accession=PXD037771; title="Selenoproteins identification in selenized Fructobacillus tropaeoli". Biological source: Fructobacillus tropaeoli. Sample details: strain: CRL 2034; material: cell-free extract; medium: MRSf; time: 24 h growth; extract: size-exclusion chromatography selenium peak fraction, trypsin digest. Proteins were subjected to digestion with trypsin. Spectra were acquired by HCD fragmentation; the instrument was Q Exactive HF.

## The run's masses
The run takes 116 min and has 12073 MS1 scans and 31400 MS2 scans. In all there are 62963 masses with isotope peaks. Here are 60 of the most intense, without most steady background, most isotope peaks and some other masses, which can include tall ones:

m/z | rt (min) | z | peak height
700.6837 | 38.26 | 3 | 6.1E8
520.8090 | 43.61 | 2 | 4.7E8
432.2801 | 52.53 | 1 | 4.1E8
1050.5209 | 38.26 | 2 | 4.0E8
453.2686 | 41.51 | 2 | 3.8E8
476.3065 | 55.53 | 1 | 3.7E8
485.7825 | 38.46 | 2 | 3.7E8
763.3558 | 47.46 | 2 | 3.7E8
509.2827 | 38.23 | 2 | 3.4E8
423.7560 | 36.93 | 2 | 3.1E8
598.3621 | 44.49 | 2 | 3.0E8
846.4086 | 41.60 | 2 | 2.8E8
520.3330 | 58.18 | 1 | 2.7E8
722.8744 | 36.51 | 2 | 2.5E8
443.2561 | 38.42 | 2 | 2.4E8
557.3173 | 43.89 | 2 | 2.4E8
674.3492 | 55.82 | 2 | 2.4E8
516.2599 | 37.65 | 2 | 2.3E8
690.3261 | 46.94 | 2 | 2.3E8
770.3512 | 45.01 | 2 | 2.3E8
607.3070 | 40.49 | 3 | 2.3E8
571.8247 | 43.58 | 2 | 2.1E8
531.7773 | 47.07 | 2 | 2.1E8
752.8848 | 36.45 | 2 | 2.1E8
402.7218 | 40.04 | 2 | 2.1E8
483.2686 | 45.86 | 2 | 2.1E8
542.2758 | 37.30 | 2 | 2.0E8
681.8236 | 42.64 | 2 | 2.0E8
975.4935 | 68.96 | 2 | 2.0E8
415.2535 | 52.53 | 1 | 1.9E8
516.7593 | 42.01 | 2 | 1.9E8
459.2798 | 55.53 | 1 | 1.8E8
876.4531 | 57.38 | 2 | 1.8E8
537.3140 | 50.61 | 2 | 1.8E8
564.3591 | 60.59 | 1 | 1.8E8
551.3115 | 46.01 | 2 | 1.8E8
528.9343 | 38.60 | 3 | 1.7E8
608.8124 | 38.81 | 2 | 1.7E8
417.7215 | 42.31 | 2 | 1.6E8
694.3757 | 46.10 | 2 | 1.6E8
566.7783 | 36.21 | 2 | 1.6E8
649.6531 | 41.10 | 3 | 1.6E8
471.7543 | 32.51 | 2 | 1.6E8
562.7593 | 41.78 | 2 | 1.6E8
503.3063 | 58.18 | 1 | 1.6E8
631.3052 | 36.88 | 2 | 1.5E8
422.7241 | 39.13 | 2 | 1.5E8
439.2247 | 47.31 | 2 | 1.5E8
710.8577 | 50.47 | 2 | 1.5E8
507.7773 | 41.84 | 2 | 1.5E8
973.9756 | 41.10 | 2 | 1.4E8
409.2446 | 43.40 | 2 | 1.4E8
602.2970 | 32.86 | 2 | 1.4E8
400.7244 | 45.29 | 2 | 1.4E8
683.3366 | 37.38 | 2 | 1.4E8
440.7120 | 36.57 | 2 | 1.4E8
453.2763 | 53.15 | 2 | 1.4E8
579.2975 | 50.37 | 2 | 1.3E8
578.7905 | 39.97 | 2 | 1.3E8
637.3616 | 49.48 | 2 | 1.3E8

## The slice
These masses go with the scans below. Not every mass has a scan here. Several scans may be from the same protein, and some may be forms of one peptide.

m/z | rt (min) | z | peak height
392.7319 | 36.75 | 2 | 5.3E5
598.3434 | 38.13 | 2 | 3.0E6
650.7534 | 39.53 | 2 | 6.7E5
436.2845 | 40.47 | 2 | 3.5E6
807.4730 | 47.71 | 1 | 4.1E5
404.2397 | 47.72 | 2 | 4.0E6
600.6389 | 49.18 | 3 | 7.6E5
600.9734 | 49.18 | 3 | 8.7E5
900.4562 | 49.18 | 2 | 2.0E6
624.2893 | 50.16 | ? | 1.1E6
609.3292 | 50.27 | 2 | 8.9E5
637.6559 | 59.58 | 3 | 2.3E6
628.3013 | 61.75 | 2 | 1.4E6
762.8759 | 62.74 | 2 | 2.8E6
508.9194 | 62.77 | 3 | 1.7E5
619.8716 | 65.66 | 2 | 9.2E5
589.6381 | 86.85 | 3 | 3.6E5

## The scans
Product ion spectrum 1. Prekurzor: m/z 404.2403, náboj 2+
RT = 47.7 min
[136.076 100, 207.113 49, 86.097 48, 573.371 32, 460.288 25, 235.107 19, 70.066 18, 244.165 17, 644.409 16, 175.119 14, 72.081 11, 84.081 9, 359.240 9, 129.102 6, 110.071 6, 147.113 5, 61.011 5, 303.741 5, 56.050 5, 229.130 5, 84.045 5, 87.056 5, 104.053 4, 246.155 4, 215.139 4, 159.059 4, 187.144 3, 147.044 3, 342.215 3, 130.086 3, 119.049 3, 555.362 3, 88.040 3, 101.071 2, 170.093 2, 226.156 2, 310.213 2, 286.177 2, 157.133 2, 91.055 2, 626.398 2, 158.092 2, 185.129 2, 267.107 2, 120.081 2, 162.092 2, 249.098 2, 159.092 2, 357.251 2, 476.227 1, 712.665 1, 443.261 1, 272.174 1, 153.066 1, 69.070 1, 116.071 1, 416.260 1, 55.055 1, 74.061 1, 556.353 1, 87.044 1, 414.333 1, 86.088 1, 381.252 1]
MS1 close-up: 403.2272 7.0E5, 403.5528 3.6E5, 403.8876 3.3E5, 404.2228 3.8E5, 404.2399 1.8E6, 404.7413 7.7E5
Fragment ions:
imm. T 74.06
imm. L/I 86.10
imm. Y 136.08
internal-AL-CO 157.13
y1-NH3 158.09
y1 175.12
internal-AL 185.13
internal-LT-CO 187.14
a2 207.11
internal-LT 215.14
y2-NH3 229.13
b2 235.11
y2 246.16
internal-ALT 286.18
y3-NH3 342.22
y3 359.24
y4-NH3 443.26
y4 460.29
y5-H2O 555.36
y5 573.37
y6-H2O 626.40
y6 644.41
First choice: YALTLAR
Conf.: confident
Runners-up: -
Source protein: Arginine--tRNA ligase (argS, A0ABM9MSD0)

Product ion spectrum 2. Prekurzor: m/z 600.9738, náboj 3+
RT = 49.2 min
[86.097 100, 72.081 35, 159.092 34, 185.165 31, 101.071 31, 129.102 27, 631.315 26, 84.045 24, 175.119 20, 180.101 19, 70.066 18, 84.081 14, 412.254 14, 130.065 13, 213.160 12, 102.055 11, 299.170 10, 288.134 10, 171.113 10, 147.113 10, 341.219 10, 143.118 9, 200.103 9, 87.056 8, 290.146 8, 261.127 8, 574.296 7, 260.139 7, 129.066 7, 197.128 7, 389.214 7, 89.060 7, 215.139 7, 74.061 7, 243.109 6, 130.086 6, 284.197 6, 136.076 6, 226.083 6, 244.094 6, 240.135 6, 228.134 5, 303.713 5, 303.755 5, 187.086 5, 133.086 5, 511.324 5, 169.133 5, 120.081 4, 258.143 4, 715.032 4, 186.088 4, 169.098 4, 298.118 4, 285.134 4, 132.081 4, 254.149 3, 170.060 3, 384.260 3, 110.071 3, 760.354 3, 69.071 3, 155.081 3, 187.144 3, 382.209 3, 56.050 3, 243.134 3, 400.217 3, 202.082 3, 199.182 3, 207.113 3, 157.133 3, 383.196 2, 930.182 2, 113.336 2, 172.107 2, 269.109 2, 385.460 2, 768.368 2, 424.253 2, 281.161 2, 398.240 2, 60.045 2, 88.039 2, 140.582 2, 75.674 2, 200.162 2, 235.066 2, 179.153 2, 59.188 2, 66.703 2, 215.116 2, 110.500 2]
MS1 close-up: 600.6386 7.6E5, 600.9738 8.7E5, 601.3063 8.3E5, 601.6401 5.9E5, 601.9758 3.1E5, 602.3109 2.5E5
Fragment ions:
imm. V 72.08
imm. T 74.06
imm. E-H2O 84.05
imm. L/I 86.10
imm. N 87.06
imm. D 88.04
imm. Q 101.07
imm. E 102.06
imm. W 159.09
y1 175.12
a2 185.17
b2 213.16
internal-EGG-H2O 226.08
internal-GGQ 243.11
internal-EGG 244.09
y2 290.15
internal-VQA 299.17
b3 341.22
a4 384.26
y3 389.21
internal-VQAV 398.24
internal-QAVT 400.22
b4 412.25
b5 511.32
y5 574.30
y6 631.32
y7 760.35
First choice: LVQAVTWQNEGGQVDR as its M+1 isotope
Conf.: confident
Runners-up: -
Source protein: Uncharacterized protein (FTRO_0012450, A0A3F3H6C8)

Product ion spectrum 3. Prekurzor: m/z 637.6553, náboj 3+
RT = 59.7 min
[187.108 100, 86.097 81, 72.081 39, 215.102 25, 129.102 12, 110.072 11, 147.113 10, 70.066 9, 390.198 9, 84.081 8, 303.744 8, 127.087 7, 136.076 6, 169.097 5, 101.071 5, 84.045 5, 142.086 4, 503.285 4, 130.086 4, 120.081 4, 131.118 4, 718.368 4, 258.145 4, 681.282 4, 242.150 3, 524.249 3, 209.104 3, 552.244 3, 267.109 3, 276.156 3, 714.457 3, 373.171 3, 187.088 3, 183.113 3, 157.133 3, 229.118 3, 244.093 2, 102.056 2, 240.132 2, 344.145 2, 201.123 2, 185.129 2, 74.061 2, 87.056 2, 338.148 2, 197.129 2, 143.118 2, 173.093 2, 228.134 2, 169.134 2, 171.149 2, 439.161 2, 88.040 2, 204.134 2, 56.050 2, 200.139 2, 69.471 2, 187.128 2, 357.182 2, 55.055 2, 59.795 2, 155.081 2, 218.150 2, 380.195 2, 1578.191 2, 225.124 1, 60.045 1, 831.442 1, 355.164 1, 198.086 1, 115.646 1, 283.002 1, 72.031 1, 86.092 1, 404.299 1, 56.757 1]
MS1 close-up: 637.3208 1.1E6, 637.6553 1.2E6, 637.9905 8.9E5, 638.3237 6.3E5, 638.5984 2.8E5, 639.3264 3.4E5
Fragment ions:
imm. S 60.05
imm. V 72.08
y1++ 74.06
imm. E-H2O 84.05
imm. K-NH3 84.08
imm. L/I 86.10
imm. N 87.06
a1 88.04
imm. Q 101.07
imm. E 102.06
imm. H 110.07
y1-H2O 129.10
y1-NH3 130.09
y1 147.11
internal-LA-CO 157.13
internal-LS-H2O 183.11
internal-LA 185.13
y3-NH3++ 187.09
a2 187.11
internal-IN-CO 200.14
internal-LS 201.12
internal-AH 209.10
b2 215.10
internal-IN 228.13
internal-LD 229.12
internal-QI 242.15
internal-NE 244.09
y2-H2O 258.15
internal-HE 267.11
y2 276.16
internal-AHE 338.15
internal-LDD 344.15
y3-NH3 373.17
internal-HEL 380.20
y3 390.20
y4 503.29
y6 718.37
y7 831.44
First choice: DVLDDAHELALSQINEK as its M+1 isotope
Conf.: fairly confident
Runners-up: -
Source protein: Arginine--tRNA ligase (argS, A0ABM9MSD0)

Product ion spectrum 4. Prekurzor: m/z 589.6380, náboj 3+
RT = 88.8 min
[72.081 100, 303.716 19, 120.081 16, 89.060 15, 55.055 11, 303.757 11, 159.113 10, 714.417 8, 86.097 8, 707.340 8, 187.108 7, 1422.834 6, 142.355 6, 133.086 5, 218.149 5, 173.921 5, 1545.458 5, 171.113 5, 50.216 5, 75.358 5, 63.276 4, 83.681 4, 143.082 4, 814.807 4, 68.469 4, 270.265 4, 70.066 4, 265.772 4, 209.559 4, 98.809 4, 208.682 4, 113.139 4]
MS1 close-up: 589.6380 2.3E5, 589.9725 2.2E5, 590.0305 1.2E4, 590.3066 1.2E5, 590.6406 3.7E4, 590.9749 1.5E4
Fragment ions: no ion series assigned
First choice: no peptide assigned

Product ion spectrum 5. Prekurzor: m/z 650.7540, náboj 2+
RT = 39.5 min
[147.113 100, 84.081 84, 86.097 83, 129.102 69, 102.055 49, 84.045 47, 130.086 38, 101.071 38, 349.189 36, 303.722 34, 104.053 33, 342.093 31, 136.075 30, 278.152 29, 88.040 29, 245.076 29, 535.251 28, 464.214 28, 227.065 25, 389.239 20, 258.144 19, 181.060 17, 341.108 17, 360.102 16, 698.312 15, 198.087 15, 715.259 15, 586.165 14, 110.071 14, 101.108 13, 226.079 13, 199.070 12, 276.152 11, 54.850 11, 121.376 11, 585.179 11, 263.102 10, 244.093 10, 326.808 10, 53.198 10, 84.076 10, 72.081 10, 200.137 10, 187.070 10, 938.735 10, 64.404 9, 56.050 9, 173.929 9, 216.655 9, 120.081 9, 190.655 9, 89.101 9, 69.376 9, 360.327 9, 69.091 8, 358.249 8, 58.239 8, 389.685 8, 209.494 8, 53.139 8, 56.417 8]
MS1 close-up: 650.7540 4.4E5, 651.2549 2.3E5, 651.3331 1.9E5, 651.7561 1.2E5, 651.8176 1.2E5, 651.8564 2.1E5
Fragment ions:
imm. E-H2O 84.05
imm. K-NH3 84.08
imm. D 88.04
a1 101.07
imm. K 101.11
imm. E 102.06
imm. M 104.05
y1-H2O 129.10
y1-NH3 130.09
imm. Y 136.08
y1 147.11
b2-H2O 226.08
b2-NH3 227.07
b2 244.09
y2 278.15
b3-H2O 341.11
b3-NH3 342.09
y3 349.19
internal-DDE 360.10
y4 464.21
y5 535.25
b5-H2O 585.18
b5-NH3 586.17
y6 698.31
First choice: QDDEDYADAMK
Conf.: confident
Runners-up: -
Source protein: CopG family transcriptional regulator (FTRO_0060990, A0A3F3HAG5)

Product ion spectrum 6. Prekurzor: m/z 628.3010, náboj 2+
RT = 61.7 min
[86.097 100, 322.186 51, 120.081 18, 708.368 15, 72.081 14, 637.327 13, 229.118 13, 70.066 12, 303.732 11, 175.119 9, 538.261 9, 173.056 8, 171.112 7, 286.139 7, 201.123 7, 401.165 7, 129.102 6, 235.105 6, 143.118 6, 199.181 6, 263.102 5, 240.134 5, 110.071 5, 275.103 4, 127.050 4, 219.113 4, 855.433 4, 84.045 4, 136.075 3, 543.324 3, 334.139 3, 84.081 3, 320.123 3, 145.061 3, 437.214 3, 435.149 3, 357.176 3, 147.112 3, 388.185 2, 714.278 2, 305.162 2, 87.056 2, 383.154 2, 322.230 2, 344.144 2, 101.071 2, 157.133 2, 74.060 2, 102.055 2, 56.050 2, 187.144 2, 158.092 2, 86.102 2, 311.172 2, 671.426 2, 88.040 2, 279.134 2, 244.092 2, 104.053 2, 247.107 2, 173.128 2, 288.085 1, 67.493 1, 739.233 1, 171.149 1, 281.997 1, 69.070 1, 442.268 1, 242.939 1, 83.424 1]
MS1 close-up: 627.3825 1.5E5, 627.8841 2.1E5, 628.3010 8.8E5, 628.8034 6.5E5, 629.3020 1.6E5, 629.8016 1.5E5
Fragment ions:
imm. V 72.08
imm. T 74.06
imm. L/I 86.10
imm. D 88.04
imm. F 120.08
internal-AV-CO 143.12
a2 145.06
y1-NH3 158.09
internal-AV 171.11
b2 173.06
internal-VT-CO 173.13
y1 175.12
internal-VT 201.12
internal-FA 219.11
internal-DL 229.12
internal-DF-CO 235.11
internal-DF 263.10
b3 286.14
y2-NH3 305.16
y2 322.19
internal-DFA 334.14
internal-DLD 344.14
b4-H2O 383.15
b4 401.17
y3 437.21
y4 538.26
y5 637.33
y6 708.37
y7 855.43
First choice: GDLDFAVTDFR
Conf.: confident
Runners-up: -
Source protein: tRNA (guanine-N(1)-)-methyltransferase (trmD, A0ABM9MP63)

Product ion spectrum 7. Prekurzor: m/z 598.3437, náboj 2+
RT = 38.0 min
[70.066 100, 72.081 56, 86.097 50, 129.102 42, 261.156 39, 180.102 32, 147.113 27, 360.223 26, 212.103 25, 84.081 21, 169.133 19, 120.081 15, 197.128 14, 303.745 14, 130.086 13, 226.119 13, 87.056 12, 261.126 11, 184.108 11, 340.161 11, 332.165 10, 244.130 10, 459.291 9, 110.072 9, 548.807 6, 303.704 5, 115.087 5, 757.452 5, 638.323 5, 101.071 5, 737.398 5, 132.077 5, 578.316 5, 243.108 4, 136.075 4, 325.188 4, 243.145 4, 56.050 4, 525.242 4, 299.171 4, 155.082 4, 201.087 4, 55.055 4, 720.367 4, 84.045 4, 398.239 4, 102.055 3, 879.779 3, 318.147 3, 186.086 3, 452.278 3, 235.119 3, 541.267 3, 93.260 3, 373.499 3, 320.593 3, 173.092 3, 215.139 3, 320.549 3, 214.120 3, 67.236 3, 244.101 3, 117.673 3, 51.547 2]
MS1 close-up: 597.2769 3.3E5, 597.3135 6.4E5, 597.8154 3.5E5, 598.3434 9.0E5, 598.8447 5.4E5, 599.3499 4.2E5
Fragment ions:
imm. P 70.07
imm. V 72.08
imm. Q-NH3 84.05
imm. K-NH3 84.08
imm. L/I 86.10
imm. N 87.06
imm. Q 101.07
y1-H2O 129.10
y1-NH3 130.09
y1 147.11
a2 169.13
internal-PN-CO 184.11
internal-QG 186.09
b2 197.13
internal-PN 212.10
internal-NQ 243.11
y2-H2O 243.15
y2-NH3 244.13
y2 261.16
internal-GQL 299.17
internal-PNQ 340.16
y3 360.22
internal-GQLV 398.24
y4 459.29
internal-PNQGQ 525.24
y10++ 548.81
internal-PNQGQL 638.32
b7-NH3 720.37
b7 737.40
y7 757.45
First choice: VPNQGQLVVNK
Conf.: confident
Runners-up: -
Source protein: Uncharacterized protein (FTRO_0012450, A0A3F3H6C8)

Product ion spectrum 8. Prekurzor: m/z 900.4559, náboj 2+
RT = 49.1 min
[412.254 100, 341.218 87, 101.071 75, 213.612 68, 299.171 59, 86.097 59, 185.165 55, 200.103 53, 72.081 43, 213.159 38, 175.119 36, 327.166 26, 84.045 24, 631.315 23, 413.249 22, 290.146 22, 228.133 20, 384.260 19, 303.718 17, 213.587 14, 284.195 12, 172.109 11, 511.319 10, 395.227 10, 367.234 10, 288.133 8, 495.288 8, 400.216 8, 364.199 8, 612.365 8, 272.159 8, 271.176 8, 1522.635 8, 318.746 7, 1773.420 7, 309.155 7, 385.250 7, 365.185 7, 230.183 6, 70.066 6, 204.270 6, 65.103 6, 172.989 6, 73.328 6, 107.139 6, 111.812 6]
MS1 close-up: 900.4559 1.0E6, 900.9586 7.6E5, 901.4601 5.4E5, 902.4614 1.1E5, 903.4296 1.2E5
Fragment ions:
imm. V 72.08
imm. E-H2O 84.05
imm. L/I 86.10
imm. Q 101.07
internal-QA-CO 172.11
y1 175.12
a2 185.17
internal-QA 200.10
b2 213.16
internal-VQ 228.13
internal-AVT 272.16
internal-TW 288.13
y2 290.15
internal-VQA 299.17
b3 341.22
a4 384.26
b4-NH3 395.23
internal-QAVT 400.22
b4 412.25
b5 511.32
b6 612.37
y6 631.32
First choice: LVQAVTWQNEGGQVDR
Conf.: confident
Runners-up: -
Source protein: Uncharacterized protein (FTRO_0012450, A0A3F3H6C8)

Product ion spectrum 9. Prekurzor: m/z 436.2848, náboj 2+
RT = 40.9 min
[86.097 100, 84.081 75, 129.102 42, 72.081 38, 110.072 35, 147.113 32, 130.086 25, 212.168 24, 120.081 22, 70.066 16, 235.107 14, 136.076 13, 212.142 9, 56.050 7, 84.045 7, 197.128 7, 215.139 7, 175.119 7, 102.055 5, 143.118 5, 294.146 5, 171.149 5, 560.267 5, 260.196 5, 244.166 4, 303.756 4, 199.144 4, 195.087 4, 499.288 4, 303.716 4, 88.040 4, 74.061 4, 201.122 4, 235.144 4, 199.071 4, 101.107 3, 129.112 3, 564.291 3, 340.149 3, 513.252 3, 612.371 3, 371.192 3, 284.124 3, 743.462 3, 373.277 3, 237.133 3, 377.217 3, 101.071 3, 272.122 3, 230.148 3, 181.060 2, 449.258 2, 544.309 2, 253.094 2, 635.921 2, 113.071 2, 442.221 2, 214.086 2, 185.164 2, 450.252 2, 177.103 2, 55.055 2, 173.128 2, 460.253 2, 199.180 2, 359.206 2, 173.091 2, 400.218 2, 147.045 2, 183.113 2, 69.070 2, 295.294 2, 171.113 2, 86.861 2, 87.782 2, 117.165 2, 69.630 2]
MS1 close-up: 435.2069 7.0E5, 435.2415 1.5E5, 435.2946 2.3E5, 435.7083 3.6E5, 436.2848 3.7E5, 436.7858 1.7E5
Fragment ions:
imm. V 72.08
imm. K-NH3 84.08
imm. L/I 86.10
imm. D 88.04
a1 101.11
y1-H2O 129.10
y1-NH3 130.09
y1 147.11
y2 260.20
internal-GDV 272.12
b3-NH3 284.12
internal-GDVV 371.19
y3 373.28
b4 400.22
b5 499.29
b6 612.37
y7 743.46
First choice: KGDVVLLK
Conf.: confident
Runners-up: -
Source protein: Arginine--tRNA ligase (argS, A0ABM9MSD0)

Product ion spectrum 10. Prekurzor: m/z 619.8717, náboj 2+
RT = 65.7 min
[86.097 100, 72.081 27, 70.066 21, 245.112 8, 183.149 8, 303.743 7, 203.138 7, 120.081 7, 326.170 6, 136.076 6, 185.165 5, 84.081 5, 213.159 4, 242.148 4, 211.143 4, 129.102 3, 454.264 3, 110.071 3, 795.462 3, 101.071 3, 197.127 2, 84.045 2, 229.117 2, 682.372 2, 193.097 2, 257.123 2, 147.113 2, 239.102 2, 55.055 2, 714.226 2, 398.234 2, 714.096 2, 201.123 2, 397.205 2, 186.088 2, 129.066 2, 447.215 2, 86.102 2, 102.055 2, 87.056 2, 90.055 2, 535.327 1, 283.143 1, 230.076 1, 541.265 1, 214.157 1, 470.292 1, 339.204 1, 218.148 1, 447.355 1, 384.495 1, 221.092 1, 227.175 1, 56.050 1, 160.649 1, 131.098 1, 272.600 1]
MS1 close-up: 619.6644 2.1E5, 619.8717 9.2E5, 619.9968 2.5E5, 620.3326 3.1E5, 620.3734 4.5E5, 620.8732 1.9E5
Fragment ions:
imm. P 70.07
imm. V 72.08
imm. E-H2O 84.05
imm. K-NH3 84.08
imm. L/I 86.10
y1 90.06
a2 101.07
imm. E 102.06
b2 129.07
internal-LP-CO 183.15
internal-LD-CO 201.12
y2 203.14
internal-LP 211.14
a3 214.16
internal-LL 227.18
internal-LD 229.12
b3 242.15
internal-PLD 326.17
b4 339.20
internal-PLDK 454.26
internal-PLDKVE 682.37
First choice: AGLPLDKVELLA
Conf.: fairly confident
Runners-up: -
Source protein: Uncharacterized protein (FTRO_0012450, A0A3F3H6C8)

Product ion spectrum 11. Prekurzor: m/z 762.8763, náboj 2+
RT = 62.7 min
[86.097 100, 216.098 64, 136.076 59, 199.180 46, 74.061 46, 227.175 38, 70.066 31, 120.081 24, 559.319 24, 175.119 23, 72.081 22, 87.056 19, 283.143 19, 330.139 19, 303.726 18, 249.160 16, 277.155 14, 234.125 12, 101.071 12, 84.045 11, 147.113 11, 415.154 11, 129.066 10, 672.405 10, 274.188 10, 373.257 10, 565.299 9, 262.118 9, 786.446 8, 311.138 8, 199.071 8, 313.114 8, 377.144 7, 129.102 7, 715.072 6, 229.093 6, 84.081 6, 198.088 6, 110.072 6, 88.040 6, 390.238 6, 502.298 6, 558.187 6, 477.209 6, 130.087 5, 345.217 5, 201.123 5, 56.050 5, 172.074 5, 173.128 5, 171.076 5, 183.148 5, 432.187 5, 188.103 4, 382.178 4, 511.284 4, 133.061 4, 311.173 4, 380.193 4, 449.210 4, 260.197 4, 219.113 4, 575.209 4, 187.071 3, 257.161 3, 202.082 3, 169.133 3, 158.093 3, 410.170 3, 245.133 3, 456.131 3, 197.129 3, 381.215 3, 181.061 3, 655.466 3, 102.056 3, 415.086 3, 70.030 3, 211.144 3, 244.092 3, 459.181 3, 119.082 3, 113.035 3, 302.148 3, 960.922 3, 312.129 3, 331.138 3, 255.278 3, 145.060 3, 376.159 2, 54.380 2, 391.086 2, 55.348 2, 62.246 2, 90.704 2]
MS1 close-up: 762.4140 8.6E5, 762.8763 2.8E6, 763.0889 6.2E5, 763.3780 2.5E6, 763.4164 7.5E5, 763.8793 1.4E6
Fragment ions:
imm. V 72.08
a1 74.06
imm. E-H2O 84.05
imm. L/I 86.10
imm. N 87.06
imm. D 88.04
imm. E 102.06
imm. F 120.08
y1-NH3 158.09
y1 175.12
internal-GE 187.07
a2 188.10
b2-H2O 198.09
b2-NH3 199.07
b2 216.10
internal-NN 229.09
internal-NF-CO 234.13
y2-NH3 257.16
internal-NF 262.12
y2 274.19
a3 302.15
b3-H2O 312.13
b3-NH3 313.11
b3 330.14
y3 373.26
internal-NNF 376.16
internal-NFD 377.14
internal-FDF 410.17
b4 477.21
y4 502.30
y5 559.32
b5-NH3 575.21
y6 672.41
y7 786.45
First choice: TNNFDFNLGEVVR
Conf.: confident
Runners-up: -
Source protein: Arginine--tRNA ligase (argS, A0ABM9MSD0)

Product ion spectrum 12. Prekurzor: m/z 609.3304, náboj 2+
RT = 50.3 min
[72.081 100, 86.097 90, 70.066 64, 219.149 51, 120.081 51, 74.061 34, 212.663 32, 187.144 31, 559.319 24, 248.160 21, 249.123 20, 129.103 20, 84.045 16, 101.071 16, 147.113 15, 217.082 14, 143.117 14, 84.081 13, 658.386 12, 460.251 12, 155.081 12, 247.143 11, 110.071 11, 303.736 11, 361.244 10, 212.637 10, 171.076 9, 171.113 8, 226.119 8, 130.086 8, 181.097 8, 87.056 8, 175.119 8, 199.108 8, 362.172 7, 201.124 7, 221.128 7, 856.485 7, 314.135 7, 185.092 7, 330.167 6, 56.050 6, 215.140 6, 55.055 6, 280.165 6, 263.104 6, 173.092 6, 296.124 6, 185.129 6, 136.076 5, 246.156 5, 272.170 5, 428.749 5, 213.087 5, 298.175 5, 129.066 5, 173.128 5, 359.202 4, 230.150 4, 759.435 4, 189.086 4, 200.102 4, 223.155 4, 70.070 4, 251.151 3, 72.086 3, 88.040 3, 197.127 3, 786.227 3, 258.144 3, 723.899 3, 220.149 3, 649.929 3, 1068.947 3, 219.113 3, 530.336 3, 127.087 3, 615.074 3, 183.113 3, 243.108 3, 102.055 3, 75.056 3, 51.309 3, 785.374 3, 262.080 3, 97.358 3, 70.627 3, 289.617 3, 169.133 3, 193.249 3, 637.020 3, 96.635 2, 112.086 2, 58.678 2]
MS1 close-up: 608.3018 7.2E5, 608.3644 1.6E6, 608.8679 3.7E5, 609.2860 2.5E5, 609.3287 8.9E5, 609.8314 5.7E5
Fragment ions:
imm. P 70.07
imm. V 72.08
imm. T 74.06
imm. D 88.04
imm. R-NH3 112.09
imm. F 120.08
y1 175.12
a2 219.15
b2 247.14
y2 272.17
y5++ 280.17
internal-DPT-H2O 296.12
internal-PTV 298.18
internal-DPT 314.14
y3 359.20
b3 362.17
y8++ 428.75
y4 460.25
y5 559.32
y6 658.39
y7 759.44
y8 856.49
First choice: VFDPTVVTSPR
Conf.: confident
Runners-up: -
Source protein: Aminopeptidase FrvX (FrvX) (R53137_KAKDMLNK_00449, A0ABM9MQL8)

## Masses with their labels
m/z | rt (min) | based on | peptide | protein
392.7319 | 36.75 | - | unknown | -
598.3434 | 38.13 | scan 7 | VPNQGQLVVNK | Uncharacterized protein (A0A3F3H6C8)
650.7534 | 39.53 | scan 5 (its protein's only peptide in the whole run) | QDDEDYADAMK | CopG family transcriptional regulator (A0A3F3HAG5) (rests on one peptide)
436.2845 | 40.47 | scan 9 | KGDVVLLK | argS
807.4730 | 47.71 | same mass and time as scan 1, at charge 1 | YALTLAR | argS
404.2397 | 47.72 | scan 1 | YALTLAR | argS
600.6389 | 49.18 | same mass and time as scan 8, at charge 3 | LVQAVTWQNEGGQVDR | Uncharacterized protein (A0A3F3H6C8)
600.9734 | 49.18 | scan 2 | LVQAVTWQNEGGQVDR as its M+1 isotope | Uncharacterized protein (A0A3F3H6C8)
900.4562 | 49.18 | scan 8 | LVQAVTWQNEGGQVDR | Uncharacterized protein (A0A3F3H6C8)
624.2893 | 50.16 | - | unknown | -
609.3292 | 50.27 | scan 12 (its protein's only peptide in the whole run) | VFDPTVVTSPR | Aminopeptidase FrvX (FrvX) (A0ABM9MQL8) (rests on one peptide)
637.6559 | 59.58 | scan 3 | DVLDDAHELALSQINEK as its M+1 isotope | argS
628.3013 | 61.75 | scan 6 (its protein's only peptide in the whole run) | GDLDFAVTDFR | trmD (rests on one peptide)
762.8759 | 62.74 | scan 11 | TNNFDFNLGEVVR | argS
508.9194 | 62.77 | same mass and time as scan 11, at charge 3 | TNNFDFNLGEVVR | argS
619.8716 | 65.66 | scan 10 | AGLPLDKVELLA | Uncharacterized protein (A0A3F3H6C8)
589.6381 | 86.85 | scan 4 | unknown | -

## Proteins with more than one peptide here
- Scans 1, 3, 9 and 11: 4 peptides of Arginine--tRNA ligase (argS, A0ABM9MSD0). These scans cover residues 377-401, 430-442 and 510-516 of its 563 residues.
- Scans 2, 7, 8 and 10: 3 peptides of Uncharacterized protein (FTRO_0012450, A0A3F3H6C8). These scans cover residues 80-90, 115-130 and 266-277 of its 277 residues.